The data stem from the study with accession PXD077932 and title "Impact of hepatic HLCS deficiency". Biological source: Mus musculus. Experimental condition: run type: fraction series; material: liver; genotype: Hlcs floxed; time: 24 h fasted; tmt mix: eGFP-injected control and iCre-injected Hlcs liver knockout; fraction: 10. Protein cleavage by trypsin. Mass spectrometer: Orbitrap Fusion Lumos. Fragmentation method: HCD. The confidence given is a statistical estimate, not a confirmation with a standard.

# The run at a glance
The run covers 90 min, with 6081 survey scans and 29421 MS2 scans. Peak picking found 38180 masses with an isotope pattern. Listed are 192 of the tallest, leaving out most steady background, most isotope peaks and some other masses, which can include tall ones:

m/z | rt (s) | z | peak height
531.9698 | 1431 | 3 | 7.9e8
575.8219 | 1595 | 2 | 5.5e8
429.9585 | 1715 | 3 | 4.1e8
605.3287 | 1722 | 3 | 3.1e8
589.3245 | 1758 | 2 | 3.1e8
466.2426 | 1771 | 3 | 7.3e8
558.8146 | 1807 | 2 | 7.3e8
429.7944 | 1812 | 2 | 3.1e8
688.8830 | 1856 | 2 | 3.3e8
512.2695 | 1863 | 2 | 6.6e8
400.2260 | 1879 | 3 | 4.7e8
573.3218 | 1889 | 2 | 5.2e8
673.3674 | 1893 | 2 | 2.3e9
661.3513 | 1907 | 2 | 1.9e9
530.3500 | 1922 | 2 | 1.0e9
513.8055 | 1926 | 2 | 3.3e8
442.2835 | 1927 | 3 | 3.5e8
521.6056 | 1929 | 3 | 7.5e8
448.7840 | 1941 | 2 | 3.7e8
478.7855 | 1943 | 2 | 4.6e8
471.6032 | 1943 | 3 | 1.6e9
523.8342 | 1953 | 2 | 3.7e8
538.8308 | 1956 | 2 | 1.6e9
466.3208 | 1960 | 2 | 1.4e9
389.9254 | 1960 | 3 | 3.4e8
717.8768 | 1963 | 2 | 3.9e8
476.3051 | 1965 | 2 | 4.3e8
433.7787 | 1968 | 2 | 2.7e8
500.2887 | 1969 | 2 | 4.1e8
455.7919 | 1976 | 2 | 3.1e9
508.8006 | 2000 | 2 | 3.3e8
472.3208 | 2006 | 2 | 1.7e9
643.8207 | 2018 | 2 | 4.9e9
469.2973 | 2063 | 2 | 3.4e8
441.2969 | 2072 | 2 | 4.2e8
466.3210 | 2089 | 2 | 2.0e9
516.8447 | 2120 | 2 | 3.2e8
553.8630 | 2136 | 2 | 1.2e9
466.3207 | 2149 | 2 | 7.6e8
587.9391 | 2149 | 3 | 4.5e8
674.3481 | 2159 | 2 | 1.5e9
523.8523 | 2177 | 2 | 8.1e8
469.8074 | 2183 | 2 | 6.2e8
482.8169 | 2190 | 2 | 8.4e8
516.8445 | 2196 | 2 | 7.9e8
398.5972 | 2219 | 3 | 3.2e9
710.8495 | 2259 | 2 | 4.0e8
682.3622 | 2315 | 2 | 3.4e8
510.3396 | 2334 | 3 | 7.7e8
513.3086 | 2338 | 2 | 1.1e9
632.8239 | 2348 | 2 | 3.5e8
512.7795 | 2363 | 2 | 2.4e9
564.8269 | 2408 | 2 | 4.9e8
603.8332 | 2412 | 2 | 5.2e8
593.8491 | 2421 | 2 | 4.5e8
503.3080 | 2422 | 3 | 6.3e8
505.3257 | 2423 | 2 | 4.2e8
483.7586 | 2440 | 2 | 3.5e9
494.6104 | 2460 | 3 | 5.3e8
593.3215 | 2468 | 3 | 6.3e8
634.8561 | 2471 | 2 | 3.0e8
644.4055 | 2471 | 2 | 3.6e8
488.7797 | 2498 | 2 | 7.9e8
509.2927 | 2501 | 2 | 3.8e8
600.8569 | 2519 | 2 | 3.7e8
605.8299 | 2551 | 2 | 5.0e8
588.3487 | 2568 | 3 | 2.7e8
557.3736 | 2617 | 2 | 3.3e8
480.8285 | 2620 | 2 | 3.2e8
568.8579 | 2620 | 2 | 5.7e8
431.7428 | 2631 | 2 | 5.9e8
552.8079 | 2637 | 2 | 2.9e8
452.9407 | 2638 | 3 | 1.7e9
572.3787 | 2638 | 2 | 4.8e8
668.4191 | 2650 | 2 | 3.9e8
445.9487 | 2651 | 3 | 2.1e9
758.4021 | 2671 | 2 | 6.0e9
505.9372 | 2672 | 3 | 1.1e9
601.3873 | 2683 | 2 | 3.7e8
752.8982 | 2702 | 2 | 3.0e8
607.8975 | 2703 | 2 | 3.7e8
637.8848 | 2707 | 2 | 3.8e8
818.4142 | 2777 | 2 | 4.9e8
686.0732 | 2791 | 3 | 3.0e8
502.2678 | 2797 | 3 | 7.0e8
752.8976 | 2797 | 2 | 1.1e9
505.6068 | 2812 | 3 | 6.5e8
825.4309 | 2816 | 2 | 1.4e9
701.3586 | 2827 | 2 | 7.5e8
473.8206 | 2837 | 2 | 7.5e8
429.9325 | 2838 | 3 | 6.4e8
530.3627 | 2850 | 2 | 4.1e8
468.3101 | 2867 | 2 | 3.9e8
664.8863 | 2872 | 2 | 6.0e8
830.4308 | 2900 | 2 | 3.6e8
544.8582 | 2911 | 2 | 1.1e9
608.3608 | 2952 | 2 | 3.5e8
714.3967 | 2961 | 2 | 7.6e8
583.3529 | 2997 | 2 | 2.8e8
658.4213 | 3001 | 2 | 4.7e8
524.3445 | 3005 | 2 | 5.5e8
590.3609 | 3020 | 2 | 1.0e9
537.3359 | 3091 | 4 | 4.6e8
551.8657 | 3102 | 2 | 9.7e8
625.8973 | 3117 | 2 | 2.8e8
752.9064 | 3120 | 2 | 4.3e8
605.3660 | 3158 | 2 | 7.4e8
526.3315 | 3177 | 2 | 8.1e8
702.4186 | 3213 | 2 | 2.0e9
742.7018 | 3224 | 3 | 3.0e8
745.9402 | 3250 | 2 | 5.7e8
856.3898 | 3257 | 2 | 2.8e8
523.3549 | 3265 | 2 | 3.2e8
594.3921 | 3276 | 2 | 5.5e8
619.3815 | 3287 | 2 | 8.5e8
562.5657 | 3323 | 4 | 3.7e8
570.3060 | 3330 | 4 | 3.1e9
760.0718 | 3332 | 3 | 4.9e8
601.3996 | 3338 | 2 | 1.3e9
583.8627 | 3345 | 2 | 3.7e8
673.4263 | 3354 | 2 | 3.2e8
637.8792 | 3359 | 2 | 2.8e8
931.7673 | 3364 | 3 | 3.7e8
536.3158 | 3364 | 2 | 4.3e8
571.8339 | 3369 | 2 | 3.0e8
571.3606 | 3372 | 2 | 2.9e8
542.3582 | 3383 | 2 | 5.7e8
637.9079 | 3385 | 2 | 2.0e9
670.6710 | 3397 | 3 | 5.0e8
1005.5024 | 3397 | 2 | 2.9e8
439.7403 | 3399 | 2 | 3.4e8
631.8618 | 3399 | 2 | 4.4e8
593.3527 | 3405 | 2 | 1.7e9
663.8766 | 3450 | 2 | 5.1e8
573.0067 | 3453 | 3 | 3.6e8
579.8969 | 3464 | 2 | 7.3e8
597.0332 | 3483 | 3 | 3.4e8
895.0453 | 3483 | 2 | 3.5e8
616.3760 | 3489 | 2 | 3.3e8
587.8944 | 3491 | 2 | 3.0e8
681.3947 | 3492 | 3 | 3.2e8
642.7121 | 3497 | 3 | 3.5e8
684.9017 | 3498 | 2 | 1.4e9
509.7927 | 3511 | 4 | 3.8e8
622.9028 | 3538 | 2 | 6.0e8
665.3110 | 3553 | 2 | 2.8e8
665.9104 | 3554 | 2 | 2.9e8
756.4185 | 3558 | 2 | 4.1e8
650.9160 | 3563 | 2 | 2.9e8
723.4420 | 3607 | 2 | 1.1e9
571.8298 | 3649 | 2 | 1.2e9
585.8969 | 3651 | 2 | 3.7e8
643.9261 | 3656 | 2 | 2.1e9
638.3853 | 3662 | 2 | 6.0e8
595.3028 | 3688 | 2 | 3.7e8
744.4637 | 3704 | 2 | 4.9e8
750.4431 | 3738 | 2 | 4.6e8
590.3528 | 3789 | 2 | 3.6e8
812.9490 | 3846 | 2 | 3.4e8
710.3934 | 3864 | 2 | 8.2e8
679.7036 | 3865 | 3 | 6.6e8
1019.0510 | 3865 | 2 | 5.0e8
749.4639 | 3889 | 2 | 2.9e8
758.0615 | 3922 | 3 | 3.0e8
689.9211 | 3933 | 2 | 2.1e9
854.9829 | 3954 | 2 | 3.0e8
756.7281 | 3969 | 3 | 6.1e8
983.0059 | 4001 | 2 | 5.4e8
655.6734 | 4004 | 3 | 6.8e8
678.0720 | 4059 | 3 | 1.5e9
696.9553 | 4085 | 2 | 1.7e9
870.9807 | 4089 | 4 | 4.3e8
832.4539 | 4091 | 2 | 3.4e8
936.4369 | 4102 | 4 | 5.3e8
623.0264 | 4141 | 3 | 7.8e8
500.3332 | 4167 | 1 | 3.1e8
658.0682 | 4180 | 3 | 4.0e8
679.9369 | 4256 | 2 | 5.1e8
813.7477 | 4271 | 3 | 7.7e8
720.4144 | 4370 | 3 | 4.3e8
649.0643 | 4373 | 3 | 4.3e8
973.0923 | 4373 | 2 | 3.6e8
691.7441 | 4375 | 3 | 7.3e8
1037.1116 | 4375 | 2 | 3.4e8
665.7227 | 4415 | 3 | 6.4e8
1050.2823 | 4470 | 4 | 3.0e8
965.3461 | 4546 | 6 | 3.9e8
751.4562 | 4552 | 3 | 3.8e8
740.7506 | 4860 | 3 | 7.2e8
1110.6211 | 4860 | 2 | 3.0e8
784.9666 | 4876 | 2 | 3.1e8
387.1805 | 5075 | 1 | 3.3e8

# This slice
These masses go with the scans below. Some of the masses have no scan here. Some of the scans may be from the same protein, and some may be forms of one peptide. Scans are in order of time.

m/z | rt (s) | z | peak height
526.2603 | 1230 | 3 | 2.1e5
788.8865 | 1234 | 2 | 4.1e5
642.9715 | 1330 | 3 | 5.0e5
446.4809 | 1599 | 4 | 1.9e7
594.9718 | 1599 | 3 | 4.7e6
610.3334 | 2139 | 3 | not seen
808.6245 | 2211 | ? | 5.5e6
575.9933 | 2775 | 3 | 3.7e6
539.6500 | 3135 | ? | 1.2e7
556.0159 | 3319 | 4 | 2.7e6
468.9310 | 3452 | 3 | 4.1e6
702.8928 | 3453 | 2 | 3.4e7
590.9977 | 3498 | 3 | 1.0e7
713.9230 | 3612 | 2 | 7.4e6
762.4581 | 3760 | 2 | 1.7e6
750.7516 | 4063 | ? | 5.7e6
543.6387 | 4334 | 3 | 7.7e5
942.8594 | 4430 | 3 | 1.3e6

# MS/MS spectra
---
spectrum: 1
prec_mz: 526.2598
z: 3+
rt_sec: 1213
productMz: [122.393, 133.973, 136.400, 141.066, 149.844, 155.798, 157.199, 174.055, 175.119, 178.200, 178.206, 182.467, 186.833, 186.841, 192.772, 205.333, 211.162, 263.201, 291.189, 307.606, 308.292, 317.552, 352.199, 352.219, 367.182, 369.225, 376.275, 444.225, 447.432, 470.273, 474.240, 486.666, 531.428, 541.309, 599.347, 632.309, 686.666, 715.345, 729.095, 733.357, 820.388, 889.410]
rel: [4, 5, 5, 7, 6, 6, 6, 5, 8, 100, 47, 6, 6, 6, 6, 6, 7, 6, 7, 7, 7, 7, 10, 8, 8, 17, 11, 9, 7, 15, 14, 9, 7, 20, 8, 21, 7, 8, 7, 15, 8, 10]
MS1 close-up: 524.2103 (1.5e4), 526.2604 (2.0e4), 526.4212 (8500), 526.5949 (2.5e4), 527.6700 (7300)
Possible identities:
* [TMT6plex]-EDTGTSSEATPPR 0.99
Protein: Z-DNA-binding protein 1 (Zbp1, Q9QY24)
Peak labels:
175.119  y1+
352.199  y3-NH3+
369.225  y3+
470.273  y4+
474.240  b2+
541.309  y5+
632.309  b4+
715.345  b5-H2O+
733.357  b5+
820.388  b6+
889.410  b7-H2O+

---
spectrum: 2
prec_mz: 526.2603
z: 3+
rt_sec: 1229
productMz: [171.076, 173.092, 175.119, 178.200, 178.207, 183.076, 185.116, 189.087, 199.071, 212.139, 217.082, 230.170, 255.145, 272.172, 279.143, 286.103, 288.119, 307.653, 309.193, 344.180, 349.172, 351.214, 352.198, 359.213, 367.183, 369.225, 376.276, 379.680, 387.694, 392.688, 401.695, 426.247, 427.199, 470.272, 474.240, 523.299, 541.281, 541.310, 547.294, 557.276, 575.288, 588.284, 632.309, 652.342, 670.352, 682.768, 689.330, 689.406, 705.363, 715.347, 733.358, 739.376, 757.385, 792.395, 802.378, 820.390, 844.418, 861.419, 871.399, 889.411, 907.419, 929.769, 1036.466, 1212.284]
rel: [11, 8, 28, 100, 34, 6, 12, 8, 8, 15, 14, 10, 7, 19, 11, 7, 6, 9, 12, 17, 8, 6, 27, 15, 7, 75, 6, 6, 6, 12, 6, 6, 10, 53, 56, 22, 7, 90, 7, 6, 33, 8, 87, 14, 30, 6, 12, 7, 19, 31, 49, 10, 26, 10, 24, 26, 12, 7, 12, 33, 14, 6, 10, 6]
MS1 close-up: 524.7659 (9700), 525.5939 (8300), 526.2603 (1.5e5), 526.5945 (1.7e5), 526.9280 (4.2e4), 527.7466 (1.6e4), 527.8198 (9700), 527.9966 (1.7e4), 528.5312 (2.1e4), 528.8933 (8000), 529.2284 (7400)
The same precursor as scan 1 and at about the same time. Recurring here: that scan's b2+, b4+, b5+, b6+, y1+, y3+, y4+ and y5+.
Possible identities:
* [TMT6plex]-EDTGTSSEATPPR 0.99
Protein: Z-DNA-binding protein 1 (Zbp1, Q9QY24)
Peak labels:
171.076  internal TS-H2O
173.092  internal AT
175.119  y1+
185.116  y3++
189.087  internal TS
199.071  internal DT-H2O
217.082  internal DT
230.170  whole tag
255.145  y2-NH3+
272.172  y2+
288.119  internal SEA
351.214  y3-H2O+
352.198  y3-NH3+
359.213  b1+
369.225  y3+
470.272  y4+
474.240  b2+
523.299  y5-H2O+
541.310  y5+
547.294  a3+
557.276  b3-H2O+
575.288  b3+
632.309  b4+
652.342  y6-H2O+
670.352  y6+
705.363  a5+
715.347  b5-H2O+
733.358  b5+
739.376  y7-H2O+
757.385  y7+
792.395  a6+
802.378  b6-H2O+
820.390  b6+
844.418  y8+
889.411  b7-H2O+
907.419  b7+
1036.466  b8+

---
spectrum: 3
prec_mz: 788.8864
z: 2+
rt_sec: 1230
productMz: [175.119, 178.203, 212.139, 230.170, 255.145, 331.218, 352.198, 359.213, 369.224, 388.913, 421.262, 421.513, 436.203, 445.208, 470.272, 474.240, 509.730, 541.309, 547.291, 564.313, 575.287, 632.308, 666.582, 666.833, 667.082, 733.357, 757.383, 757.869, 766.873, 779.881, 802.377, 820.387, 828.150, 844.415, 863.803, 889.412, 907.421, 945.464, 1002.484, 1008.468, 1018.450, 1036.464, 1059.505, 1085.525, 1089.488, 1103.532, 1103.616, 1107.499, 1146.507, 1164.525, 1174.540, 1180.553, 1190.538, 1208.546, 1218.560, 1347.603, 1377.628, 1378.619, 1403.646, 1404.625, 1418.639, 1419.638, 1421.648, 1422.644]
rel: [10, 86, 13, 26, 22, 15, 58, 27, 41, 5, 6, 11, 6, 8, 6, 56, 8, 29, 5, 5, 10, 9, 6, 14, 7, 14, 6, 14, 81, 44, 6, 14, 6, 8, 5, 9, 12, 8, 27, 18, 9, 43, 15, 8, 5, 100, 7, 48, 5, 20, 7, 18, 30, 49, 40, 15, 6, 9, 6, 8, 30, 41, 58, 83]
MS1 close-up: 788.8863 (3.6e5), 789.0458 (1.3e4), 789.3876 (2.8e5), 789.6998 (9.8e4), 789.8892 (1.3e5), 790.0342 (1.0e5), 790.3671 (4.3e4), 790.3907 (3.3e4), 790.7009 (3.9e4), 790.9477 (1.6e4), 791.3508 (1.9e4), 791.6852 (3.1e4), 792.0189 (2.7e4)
The same neutral mass as scan 1, at another charge and at about the same time. Shared peaks include scan 1's b2+, b4+, b5+, b6+, y1+, y3+, y4+ and y5+.
Possible identities:
* [TMT6plex]-EDTGTSSEATPPR 0.99
Protein: Z-DNA-binding protein 1 (Zbp1, Q9QY24)
Peak labels:
175.119  y1+
230.170  whole tag
255.145  y2-NH3+
331.218  a1+
352.198  y3-NH3+
359.213  b1+
369.224  y3+
470.272  y4+
474.240  b2+
541.309  y5+
547.291  a3+
575.287  b3+
632.308  b4+
733.357  b5+
757.383  y7+
779.881  precursor-H2O++
802.377  b6-H2O+
820.387  b6+
844.415  y8+
889.412  b7-H2O+
907.421  b7+
945.464  y9+
1002.484  y10+
1008.468  a8+
1018.450  b8-H2O+
1036.464  b8+
1085.525  y11-H2O+
1089.488  b9-H2O+
1103.532  y11+
1107.499  b9+
1180.553  a10+
1190.538  b10-H2O+
1208.546  b10+
1218.560  y12+

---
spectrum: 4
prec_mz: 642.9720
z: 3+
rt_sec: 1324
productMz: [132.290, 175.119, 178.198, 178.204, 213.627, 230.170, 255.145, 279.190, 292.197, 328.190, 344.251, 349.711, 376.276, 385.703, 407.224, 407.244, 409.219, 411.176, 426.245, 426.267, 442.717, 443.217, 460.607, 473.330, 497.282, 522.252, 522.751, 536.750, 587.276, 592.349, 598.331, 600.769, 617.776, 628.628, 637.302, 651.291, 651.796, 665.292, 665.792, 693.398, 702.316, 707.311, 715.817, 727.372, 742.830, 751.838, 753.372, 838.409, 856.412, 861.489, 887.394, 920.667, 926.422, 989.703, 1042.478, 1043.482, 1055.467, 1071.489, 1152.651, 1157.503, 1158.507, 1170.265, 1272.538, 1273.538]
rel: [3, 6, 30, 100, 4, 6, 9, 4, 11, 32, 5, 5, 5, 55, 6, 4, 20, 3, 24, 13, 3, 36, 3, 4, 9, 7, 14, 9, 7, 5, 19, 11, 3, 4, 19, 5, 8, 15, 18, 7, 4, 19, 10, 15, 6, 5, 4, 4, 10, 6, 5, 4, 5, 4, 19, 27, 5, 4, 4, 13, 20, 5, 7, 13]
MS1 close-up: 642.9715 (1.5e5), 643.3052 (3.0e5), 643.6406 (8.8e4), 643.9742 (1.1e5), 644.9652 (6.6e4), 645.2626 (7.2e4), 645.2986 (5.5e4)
Possible identities:
* [TMT6plex]-RGPDDDGEEETAPGPR 0.99
Protein: Protein tweety homolog 3 (Ttyh3, Q6P5F7)
Peak labels:
175.119  y1+
213.627  y4++
230.170  whole tag
255.145  y2-NH3+
328.190  b4++
385.703  b5++
409.219  y4-NH3+
426.245  y4+
426.267  b2-NH3+
443.217  b6++
497.282  y5+
598.331  y6+
600.769  b9++
637.302  precursor-NH3+++
665.292  b10++
665.792  b10++ M+1
715.817  b11++
727.372  y7+
753.372  b5-NH3+
838.409  y8-H2O+
856.412  y8+
1042.478  y10+
1071.489  b8+
1157.503  y11+
1272.538  y12+

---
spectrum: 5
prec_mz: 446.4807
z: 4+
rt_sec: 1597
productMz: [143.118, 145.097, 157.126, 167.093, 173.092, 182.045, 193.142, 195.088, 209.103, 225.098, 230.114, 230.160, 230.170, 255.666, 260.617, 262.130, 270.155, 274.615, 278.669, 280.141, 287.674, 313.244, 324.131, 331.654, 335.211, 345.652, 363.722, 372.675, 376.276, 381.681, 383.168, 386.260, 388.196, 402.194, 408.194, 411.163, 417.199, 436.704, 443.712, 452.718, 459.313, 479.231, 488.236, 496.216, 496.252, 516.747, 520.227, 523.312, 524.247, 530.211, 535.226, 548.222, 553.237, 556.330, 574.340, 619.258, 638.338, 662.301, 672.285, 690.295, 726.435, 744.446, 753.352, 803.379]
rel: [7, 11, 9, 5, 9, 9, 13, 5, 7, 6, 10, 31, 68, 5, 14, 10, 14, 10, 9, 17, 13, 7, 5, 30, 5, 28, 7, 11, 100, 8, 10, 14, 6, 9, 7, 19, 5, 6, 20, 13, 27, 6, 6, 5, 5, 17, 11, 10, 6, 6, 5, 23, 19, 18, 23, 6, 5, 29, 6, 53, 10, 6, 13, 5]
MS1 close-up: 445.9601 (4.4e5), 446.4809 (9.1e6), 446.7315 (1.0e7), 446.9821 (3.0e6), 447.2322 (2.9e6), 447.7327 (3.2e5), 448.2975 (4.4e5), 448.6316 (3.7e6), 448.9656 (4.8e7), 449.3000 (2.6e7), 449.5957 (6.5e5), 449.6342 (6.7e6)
Possible identities:
* AAHSEGHITAGLDM[Oxidation]K[TMT6plex] 0.99
Protein: T-complex protein 1 subunit beta (Cct2, P80314)
Peak labels:
230.114  internal TAG
230.170  whole tag
262.130  b3-H2O+
280.141  b3+
324.131  internal EGH
345.652  b7++
376.276  y1+
402.194  b8++
411.163  internal HSEG
443.712  b9-H2O++
452.718  b9++
459.313  y2-CH4SO+
479.231  b10-H2O++
488.236  b10++
496.216  b5+
516.747  b11++
523.312  y2+
535.226  b6-H2O+
553.237  b6+
574.340  y3-CH4SO+
638.338  y3+
662.301  a7+
672.285  b7-H2O+
690.295  b7+
744.446  y5-CH4SO+
803.379  b8+

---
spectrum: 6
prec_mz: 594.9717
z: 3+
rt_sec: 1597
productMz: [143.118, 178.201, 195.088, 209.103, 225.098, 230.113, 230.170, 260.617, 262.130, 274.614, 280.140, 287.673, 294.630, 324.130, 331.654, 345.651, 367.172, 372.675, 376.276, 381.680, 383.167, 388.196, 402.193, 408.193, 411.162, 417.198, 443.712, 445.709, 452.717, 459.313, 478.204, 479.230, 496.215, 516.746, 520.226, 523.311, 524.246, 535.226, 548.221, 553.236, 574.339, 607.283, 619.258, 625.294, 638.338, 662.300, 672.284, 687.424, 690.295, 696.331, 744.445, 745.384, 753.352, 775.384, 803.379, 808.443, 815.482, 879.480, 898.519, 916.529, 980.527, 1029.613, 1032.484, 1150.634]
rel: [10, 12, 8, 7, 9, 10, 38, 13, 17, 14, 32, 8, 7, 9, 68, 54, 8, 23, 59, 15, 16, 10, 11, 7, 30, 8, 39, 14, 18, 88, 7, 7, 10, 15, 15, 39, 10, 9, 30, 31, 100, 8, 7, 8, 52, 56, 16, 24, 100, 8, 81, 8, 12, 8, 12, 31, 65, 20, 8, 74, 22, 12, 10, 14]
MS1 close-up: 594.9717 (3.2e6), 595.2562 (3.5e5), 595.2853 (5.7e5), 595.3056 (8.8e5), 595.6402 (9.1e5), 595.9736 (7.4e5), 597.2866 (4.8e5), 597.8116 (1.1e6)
The same neutral mass as scan 5, at another charge and at about the same time. The peaks in common include scan 5's b7++, b8+, b8++, b9++, b11++, y1+, y2+ and y3+.
Possible identities:
* AAHSEGHITAGLDM[Oxidation]K[TMT6plex] 0.99
Protein: T-complex protein 1 subunit beta (Cct2, P80314)
Peak labels:
230.113  internal TAG
230.170  whole tag
262.130  b3-H2O+
280.140  b3+
324.130  internal EGH
345.651  b7++
367.172  b4+
376.276  y1+
402.193  b8++
411.162  internal HSEG
443.712  b9-H2O++
452.717  b9++
459.313  y2-CH4SO+
478.204  b5-H2O+
479.230  b10-H2O++
496.215  b5+
516.746  b11++
523.311  y2+
535.226  b6-H2O+
553.236  b6+
574.339  y3-CH4SO+
638.338  y3+
662.300  a7+
672.284  b7-H2O+
687.424  y4-CH4SO+
690.295  b7+
744.445  y5-CH4SO+
775.384  a8+
803.379  b8+
808.443  y5+
815.482  y6-CH4SO+
879.480  y6+
916.529  y7-CH4SO+
980.527  y7+
1029.613  y8-CH4SO+
1032.484  b11+

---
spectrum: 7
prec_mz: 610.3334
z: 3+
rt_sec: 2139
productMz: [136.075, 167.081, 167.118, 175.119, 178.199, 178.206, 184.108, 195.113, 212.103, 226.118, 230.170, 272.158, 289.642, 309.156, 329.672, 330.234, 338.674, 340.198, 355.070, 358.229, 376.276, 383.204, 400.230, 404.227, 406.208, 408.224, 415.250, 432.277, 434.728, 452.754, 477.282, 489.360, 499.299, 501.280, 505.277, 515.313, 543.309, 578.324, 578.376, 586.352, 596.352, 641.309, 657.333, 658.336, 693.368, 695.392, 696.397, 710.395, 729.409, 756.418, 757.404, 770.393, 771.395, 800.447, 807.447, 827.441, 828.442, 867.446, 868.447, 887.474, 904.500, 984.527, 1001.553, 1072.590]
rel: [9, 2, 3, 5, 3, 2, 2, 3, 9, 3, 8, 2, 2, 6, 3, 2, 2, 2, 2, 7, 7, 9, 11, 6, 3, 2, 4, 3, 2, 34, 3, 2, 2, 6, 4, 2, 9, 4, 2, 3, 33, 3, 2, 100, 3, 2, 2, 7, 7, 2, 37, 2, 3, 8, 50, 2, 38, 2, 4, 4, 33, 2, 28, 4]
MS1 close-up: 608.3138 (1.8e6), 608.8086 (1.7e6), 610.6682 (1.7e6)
Possible identities:
* [TMT6plex]-QGQDVAPPPNPVPQR 0.99
Protein: Microtubule-associated protein RP/EB family member 3 (Mapre3, D3Z6G3)
Peak labels:
167.118  internal PP-CO
175.119  y1+
184.108  internal PN-CO
195.113  internal PP
212.103  internal PN
226.118  internal PQ
230.170  whole tag
309.156  internal PPN
330.234  a1+
358.229  b1+
383.204  y3-NH3+
400.230  y3+
404.227  y7++
406.208  internal PPPN
408.224  internal PNPV
415.250  b2+
452.754  y8++
499.299  y4+
501.280  y9++
505.277  internal PPNPV
515.313  a3+
543.309  b3+
596.352  y5+
641.309  b4-NH3+
658.336  b4+
693.368  y6-NH3+
710.395  y6+
729.409  a5+
757.404  b5+
800.447  a6+
807.447  y7+
828.442  b6+
887.474  y8-NH3+
904.500  y8+
984.527  y9-NH3+
1001.553  y9+
1072.590  y10+

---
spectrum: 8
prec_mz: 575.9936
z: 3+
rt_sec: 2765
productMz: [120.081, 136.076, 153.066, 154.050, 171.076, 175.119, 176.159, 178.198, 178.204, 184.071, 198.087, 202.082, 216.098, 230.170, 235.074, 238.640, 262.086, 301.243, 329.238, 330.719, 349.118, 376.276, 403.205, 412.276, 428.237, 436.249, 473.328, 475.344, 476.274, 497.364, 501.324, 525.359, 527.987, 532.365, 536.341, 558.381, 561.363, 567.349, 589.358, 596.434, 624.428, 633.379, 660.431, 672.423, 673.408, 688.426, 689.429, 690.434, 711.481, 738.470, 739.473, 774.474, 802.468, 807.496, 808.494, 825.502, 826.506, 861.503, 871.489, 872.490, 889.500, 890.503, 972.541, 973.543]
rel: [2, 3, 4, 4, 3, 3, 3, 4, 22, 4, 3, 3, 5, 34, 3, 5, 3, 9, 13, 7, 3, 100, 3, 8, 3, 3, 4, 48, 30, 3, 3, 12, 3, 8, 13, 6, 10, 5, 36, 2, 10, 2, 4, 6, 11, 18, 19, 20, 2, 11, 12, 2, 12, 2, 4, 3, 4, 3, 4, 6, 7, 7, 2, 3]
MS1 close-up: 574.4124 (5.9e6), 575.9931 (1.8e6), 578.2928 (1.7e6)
Possible identities:
* [TMT6plex]-VM[Oxidation]LVNSM[Oxidation]NTVK[TMT6plex] 0.99
Protein: Vinculin (Vcl, Q64727)
Peak labels:
184.071  internal NS-H2O
198.087  internal NT-H2O
202.082  internal NS
216.098  internal NT
230.170  whole tag
235.074  internal SM[Oxidation]
262.086  internal M[Oxidation]N
301.243  a1+
329.238  b1+
349.118  internal NSM[Oxidation]
376.276  y1+
412.276  b2-CH4SO+
475.344  y2+
476.274  b2+
525.359  b3-CH4SO+
558.381  y3-H2O+
561.363  a3+
589.358  b3+
624.428  b4-CH4SO+
660.431  a4+
672.423  y4-H2O+
673.408  y4-NH3+
688.426  b4+
690.434  y4+
738.470  b5-CH4SO+
774.474  a5+
802.468  b5+
825.502  b6-CH4SO+
861.503  a6+
871.489  b6-H2O+
889.500  b6+
890.503  b6+ M+1
972.541  b7-CH4SO+
973.543  b7-CH4SO+ M+1

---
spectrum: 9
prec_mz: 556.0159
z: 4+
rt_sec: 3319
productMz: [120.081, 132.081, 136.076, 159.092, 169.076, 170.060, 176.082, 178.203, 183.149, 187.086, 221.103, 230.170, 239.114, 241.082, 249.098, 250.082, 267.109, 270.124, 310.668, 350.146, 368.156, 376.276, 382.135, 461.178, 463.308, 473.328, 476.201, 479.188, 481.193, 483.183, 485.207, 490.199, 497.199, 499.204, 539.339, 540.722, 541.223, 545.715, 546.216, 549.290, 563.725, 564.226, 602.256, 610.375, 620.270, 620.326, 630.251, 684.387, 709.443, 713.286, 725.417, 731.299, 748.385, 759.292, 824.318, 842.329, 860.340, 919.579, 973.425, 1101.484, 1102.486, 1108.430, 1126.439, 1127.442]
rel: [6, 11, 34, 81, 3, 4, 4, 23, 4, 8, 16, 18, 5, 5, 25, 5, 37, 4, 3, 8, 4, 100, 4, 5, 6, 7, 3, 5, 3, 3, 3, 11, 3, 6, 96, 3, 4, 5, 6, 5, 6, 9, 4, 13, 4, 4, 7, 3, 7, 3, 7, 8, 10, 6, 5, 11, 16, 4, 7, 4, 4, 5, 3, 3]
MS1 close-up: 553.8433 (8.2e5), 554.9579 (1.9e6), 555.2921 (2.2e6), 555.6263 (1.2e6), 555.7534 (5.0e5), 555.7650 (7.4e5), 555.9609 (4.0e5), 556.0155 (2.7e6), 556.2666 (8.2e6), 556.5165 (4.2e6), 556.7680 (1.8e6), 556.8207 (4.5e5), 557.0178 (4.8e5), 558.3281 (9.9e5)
Possible identities:
* EHTEFTDHELQEWYK[TMT6plex] 0.99
Protein: Hippocalcin-like protein 1 (Hpcal1, P62748)
Peak labels:
120.081  imm(F)
136.076  imm(Y)
159.092  imm(W)
230.170  whole tag
239.114  a2+
249.098  b2-H2O+
267.109  b2+
350.146  b3-H2O+
368.156  b3+
376.276  y1+
382.135  internal DHE
479.188  b4-H2O+
483.183  internal TDHE
490.199  b8-H2O++
497.199  b4+
499.204  b8++
539.339  y2+
563.725  b9++
620.270  b10++
725.417  y3+
842.329  b7-H2O+
860.340  b7+
1108.430  b9-H2O+
1126.439  b9+
1127.442  b9+ M+1

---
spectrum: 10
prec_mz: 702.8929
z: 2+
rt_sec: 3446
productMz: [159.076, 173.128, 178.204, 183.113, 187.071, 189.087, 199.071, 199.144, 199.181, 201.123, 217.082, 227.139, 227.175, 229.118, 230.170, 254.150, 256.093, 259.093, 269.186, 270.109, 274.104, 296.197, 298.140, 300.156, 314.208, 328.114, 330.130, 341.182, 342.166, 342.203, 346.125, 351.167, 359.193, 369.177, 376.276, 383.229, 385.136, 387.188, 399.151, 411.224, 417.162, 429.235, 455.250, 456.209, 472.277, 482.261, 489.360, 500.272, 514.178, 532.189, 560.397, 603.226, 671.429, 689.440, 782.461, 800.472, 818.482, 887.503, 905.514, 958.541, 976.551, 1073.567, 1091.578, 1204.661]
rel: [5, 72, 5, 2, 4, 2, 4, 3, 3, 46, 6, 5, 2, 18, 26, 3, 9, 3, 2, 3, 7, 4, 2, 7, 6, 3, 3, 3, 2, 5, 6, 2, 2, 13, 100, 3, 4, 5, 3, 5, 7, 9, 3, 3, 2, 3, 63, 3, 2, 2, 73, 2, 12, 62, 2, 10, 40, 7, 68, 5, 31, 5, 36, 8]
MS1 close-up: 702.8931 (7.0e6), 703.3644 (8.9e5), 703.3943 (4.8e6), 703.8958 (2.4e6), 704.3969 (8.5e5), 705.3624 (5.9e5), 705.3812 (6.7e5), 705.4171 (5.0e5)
Possible identities:
* SLLDASEEAIK[TMT6plex] 0.99
Protein: Vinculin (Vcl, Q64727)
Peak labels:
159.076  internal AS
173.128  a2+
183.113  b2-H2O+
187.071  internal DA
189.087  internal SE-CO
199.071  internal SE-H2O
199.181  internal LL-CO
201.123  b2+
217.082  internal SE
227.175  internal LL
229.118  internal LD
230.170  whole tag
256.093  internal DAS-H2O
259.093  internal EE
274.104  internal DAS
296.197  b3-H2O+
300.156  internal LDA
314.208  b3+
328.114  internal SEE-H2O
330.130  internal EEA
342.203  internal LLD
346.125  internal SEE
376.276  y1+
387.188  internal LDAS
411.224  b4-H2O+
417.162  internal ASEE
429.235  b4+
472.277  a5+
482.261  b5-H2O+
489.360  y2+
500.272  b5+
560.397  y3+
671.429  y4-H2O+
689.440  y4+
800.472  y5-H2O+
818.482  y5+
887.503  y6-H2O+
905.514  y6+
958.541  y7-H2O+
976.551  y7+
1073.567  y8-H2O+
1091.578  y8+
1204.661  y9+

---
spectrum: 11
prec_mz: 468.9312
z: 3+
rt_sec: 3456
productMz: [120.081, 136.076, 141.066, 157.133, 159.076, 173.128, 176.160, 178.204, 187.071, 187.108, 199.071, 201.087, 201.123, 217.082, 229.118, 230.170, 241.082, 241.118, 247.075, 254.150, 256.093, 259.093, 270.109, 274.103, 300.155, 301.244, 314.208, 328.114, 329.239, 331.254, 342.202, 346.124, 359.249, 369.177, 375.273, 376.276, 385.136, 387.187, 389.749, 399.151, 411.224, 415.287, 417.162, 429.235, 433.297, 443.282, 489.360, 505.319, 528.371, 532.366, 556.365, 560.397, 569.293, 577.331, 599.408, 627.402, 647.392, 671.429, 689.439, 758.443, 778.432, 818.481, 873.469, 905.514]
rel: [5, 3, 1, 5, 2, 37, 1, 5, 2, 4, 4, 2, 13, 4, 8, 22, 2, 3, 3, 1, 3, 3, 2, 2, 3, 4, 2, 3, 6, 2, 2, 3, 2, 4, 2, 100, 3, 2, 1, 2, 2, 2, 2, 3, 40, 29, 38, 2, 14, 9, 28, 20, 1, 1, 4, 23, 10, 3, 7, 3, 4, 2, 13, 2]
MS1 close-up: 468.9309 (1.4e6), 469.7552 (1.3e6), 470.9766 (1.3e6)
Same neutral mass as scan 10, at another charge and at about the same time. Recurring here: that scan's b3+, b4+, y1+, y2+, y3+, y4+, y5+ and y6+.
Possible identities:
* SLLDASEEAIK[TMT6plex] 0.99
Protein: Vinculin (Vcl, Q64727)
Peak labels:
141.066  internal AS-H2O
159.076  internal AS
173.128  a2+
187.071  internal DA
199.071  internal SE-H2O
201.087  internal EA
201.123  b2+
217.082  internal SE
229.118  internal LD
230.170  whole tag
241.082  internal EE-H2O
256.093  internal DAS-H2O
259.093  internal EE
274.103  internal DAS
300.155  internal LDA
314.208  b3+
328.114  internal SEE-H2O
342.202  internal LLD
346.124  internal SEE
359.249  y1-NH3+
376.276  y1+
387.187  internal LDAS
411.224  b4-H2O+
417.162  internal ASEE
429.235  b4+
489.360  y2+
560.397  y3+
569.293  b6-H2O+
671.429  y4-H2O+
689.439  y4+
818.481  y5+
905.514  y6+

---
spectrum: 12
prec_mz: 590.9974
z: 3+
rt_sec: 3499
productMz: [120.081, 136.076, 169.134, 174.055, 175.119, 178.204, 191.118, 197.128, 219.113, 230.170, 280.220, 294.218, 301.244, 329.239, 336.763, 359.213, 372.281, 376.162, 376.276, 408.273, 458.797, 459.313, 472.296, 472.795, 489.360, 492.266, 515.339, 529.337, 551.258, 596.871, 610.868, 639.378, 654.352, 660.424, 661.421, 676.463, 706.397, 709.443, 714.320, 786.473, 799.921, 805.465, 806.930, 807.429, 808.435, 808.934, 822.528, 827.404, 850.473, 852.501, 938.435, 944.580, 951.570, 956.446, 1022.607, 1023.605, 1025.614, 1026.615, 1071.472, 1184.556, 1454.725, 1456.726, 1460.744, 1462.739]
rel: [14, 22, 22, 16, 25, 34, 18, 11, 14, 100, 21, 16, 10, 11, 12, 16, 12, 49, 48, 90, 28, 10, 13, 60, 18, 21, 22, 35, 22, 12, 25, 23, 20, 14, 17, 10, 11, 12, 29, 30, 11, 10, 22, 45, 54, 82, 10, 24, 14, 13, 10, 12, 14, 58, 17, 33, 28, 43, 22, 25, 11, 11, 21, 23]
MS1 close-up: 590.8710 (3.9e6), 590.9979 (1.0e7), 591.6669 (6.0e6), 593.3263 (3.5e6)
Possible identities:
* [TMT6plex]-K[TMT6plex]LDELYGTW[Dioxidation]R 0.90
Protein: Large ribosomal subunit protein uL4 (Rpl4, Q9D8E6)
Peak labels:
136.076  imm(Y)
175.119  y1+
230.170  whole tag
294.218  b1++
376.162  y2-NH3+
408.273  b3++
472.795  b4++
529.337  b5++
551.258  y4+
610.868  b6++
639.378  b7++
714.320  y5+
827.404  y6+
938.435  y7-H2O+
944.580  b4+
956.446  y7+
1071.472  y8+
1184.556  y9+

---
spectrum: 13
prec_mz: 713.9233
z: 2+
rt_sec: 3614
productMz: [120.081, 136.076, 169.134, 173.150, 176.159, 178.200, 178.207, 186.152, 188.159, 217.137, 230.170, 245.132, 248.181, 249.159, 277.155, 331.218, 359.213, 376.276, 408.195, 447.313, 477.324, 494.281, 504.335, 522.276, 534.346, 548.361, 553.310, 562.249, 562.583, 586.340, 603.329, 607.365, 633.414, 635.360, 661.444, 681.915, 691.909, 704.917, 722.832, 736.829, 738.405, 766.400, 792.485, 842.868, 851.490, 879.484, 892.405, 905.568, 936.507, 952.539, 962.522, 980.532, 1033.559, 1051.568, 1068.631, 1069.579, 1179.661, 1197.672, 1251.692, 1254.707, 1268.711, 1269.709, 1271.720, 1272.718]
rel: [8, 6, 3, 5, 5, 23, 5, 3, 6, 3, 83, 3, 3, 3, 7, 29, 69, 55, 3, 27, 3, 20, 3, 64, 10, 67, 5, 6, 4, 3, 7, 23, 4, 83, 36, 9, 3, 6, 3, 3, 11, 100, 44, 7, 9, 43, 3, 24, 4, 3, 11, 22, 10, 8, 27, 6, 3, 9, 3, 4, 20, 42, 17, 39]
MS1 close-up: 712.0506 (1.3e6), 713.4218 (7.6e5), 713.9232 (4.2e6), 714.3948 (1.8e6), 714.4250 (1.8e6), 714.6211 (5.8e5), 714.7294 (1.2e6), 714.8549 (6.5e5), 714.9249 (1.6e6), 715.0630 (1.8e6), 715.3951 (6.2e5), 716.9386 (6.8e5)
Possible identities:
* [TMT6plex]-EYLMITAK[TMT6plex] 0.99
Protein: Hydroxylysine kinase (Hykk, Q5U5V2)
Peak labels:
136.076  imm(Y)
217.137  internal LM-CO
230.170  whole tag
245.132  internal LM
249.159  internal YL-CO
277.155  internal YL
331.218  a1+
359.213  b1+
376.276  y1+
408.195  internal YLM
447.313  y2+
494.281  a2+
522.276  b2+
548.361  y3+
607.365  a3+
635.360  b3+
661.444  y4+
704.917  precursor-H2O++
738.405  a4+
766.400  b4+
792.485  y5+
851.490  a5+
879.484  b5+
905.568  y6+
952.539  a6+
962.522  b6-H2O+
980.532  b6+
1033.559  b7-H2O+
1051.568  b7+
1068.631  y7+

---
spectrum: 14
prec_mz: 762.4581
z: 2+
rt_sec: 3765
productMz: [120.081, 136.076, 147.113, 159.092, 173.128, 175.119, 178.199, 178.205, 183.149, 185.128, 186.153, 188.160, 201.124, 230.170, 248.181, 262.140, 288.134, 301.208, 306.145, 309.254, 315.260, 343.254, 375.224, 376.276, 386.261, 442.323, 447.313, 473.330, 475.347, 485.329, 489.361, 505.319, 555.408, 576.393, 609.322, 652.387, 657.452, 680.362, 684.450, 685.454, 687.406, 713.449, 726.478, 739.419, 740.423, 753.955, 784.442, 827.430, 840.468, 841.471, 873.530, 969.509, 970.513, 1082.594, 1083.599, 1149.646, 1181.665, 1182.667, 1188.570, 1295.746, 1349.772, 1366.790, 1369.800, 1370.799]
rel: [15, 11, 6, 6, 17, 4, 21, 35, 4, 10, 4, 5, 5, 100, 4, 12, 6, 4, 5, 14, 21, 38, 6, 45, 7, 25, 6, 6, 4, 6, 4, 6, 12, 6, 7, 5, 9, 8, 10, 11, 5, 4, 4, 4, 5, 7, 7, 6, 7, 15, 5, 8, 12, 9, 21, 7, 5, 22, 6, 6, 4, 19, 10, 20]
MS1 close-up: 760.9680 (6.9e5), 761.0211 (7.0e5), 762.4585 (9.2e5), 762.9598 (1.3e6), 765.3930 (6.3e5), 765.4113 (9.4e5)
Possible identities:
* [TMT6plex]-IVLETSFEK[TMT6plex] 0.99
Protein: Sulfotransferase 1C2 (Sult1c2, Q9D939)
Peak labels:
120.081  imm(F)
230.170  whole tag
315.260  a1+
343.254  b1+
376.276  y1+
442.323  b2+
505.319  y2+
555.408  b3+
652.387  y3+
684.450  b4+
739.419  y4+
840.468  y5+
969.509  y6+
1082.594  y7+
1181.665  y8+

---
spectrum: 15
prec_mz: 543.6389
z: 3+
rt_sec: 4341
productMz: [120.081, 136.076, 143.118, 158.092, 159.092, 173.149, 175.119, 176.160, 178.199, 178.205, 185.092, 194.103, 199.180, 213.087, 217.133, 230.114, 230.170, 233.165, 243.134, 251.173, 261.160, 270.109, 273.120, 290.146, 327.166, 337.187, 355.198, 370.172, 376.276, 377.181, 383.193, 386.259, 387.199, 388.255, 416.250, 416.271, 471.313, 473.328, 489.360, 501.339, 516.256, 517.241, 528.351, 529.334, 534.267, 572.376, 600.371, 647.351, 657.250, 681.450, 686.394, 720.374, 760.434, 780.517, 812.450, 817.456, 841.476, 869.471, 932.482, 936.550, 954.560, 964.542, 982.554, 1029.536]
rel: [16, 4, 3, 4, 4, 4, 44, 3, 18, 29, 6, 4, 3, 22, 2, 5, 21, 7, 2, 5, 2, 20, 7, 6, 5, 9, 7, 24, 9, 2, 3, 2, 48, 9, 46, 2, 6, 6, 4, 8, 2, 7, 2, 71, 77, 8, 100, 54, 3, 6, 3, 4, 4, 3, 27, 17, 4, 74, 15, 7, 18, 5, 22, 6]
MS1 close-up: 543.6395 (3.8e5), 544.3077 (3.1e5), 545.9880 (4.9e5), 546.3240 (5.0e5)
Possible identities:
* [TMT6plex]-WLAPDGLIFPDR 0.99
Protein: Protein arginine N-methyltransferase 1 (Prmt1, Q9JIF0)
Peak labels:
120.081  imm(F)
158.092  y1-NH3+
159.092  imm(W)
175.119  y1+
185.092  internal PD-CO
194.103  y3++
213.087  internal PD
230.170  whole tag
233.165  internal IF-CO
261.160  internal IF
270.109  internal PDG
273.120  y2-NH3+
290.146  y2+
370.172  y3-NH3+
383.193  internal PDGL
387.199  y3+
388.255  a1+
416.250  b1+
501.339  a2+
516.256  y4-H2O+
517.241  y4-NH3+
529.334  b2+
534.267  y4+
572.376  a3+
600.371  b3+
647.351  y5+
760.434  y6+
812.450  b5+
817.456  y7+
841.476  a6+
869.471  b6+
932.482  y8+
954.560  a7+
964.542  b7-H2O+
982.554  b7+
1029.536  y9+

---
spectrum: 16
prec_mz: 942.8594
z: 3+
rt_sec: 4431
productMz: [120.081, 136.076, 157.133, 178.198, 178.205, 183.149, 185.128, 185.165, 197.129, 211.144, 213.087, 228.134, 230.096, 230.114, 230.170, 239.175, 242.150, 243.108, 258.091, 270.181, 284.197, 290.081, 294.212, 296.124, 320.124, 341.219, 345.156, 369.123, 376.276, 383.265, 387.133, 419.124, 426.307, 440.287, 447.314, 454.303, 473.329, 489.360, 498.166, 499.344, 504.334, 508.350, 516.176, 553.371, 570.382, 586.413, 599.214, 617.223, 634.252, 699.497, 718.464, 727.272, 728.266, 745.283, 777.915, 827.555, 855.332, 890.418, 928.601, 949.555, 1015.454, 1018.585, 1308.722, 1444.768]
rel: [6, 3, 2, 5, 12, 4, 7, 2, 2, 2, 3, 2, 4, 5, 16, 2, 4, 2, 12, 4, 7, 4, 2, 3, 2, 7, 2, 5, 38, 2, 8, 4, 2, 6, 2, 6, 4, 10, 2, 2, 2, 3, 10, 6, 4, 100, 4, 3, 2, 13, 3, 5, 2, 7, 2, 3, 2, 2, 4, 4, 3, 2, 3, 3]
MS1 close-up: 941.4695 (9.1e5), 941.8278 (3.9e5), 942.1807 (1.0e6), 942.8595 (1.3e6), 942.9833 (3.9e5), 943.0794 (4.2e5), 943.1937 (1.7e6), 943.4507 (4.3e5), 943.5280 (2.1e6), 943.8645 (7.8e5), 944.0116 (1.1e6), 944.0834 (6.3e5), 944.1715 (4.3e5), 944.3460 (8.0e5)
Possible identities:
* LAVIGVLQNFTVQPC[Carbamidomethyl]EETQIPLK[TMT6plex] 0.90
Protein: Cytochrome P450 3A25 (Cyp3a25, O09158)
Peak labels:
120.081  imm(F)
157.133  a2+
183.149  internal IP-CO
185.128  b2+
211.144  internal IP
228.134  internal VQ
230.096  internal PC[Carbamidomethyl]-CO
230.114  internal TQ
230.170  whole tag
242.150  internal LQ
243.108  internal QN
258.091  internal PC[Carbamidomethyl]
270.181  internal VIG
284.197  b3+
290.081  internal C[Carbamidomethyl]E
341.219  internal VLQ
369.123  internal PC[Carbamidomethyl]E-H2O
376.276  y1+
383.265  internal IGVL
387.133  internal PC[Carbamidomethyl]E
419.124  internal C[Carbamidomethyl]EE
426.307  a5+
454.303  b5+
489.360  y2+
516.176  internal PC[Carbamidomethyl]EE
553.371  b6+
586.413  y3+
617.223  internal PC[Carbamidomethyl]EET
699.497  y4+
745.283  internal PC[Carbamidomethyl]EETQ
827.555  y5+
928.601  y6+

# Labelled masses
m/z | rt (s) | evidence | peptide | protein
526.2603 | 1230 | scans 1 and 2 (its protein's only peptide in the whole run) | [TMT6plex]-EDTGTSSEATPPR | Zbp1 (rests on one peptide)
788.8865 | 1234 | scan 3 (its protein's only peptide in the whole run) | [TMT6plex]-EDTGTSSEATPPR | Zbp1 (rests on one peptide)
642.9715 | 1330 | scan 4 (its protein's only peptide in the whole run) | [TMT6plex]-RGPDDDGEEETAPGPR | Ttyh3 (rests on one peptide)
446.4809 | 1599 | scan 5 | AAHSEGHITAGLDM[Oxidation]K[TMT6plex] | Cct2
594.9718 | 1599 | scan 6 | AAHSEGHITAGLDM[Oxidation]K[TMT6plex] | Cct2
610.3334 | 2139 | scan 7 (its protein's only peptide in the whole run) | [TMT6plex]-QGQDVAPPPNPVPQR | Mapre3 (rests on one peptide)
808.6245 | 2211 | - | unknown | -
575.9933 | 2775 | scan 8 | [TMT6plex]-VM[Oxidation]LVNSM[Oxidation]NTVK[TMT6plex] | Vcl
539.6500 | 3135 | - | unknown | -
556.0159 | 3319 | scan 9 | EHTEFTDHELQEWYK[TMT6plex] | Hpcal1
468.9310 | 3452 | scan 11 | SLLDASEEAIK[TMT6plex] | Vcl
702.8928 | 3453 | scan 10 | SLLDASEEAIK[TMT6plex] | Vcl
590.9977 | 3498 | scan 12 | [TMT6plex]-K[TMT6plex]LDELYGTW[Dioxidation]R | Rpl4
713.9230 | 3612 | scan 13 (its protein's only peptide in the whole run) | [TMT6plex]-EYLMITAK[TMT6plex] | Hykk (rests on one peptide)
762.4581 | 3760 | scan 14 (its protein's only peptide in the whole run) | [TMT6plex]-IVLETSFEK[TMT6plex] | Sult1c2 (rests on one peptide)
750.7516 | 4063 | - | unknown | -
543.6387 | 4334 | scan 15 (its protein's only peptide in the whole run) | [TMT6plex]-WLAPDGLIFPDR | Prmt1 (rests on one peptide)
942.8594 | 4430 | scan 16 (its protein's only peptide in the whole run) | LAVIGVLQNFTVQPC[Carbamidomethyl]EETQIPLK[TMT6plex] | Cyp3a25 (rests on one peptide)

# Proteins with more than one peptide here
- Scans 8, 10 and 11: 2 peptides of Vinculin (Vcl, Q64727). These scans cover residues 189-199 and 721-731 of its 1066 residues.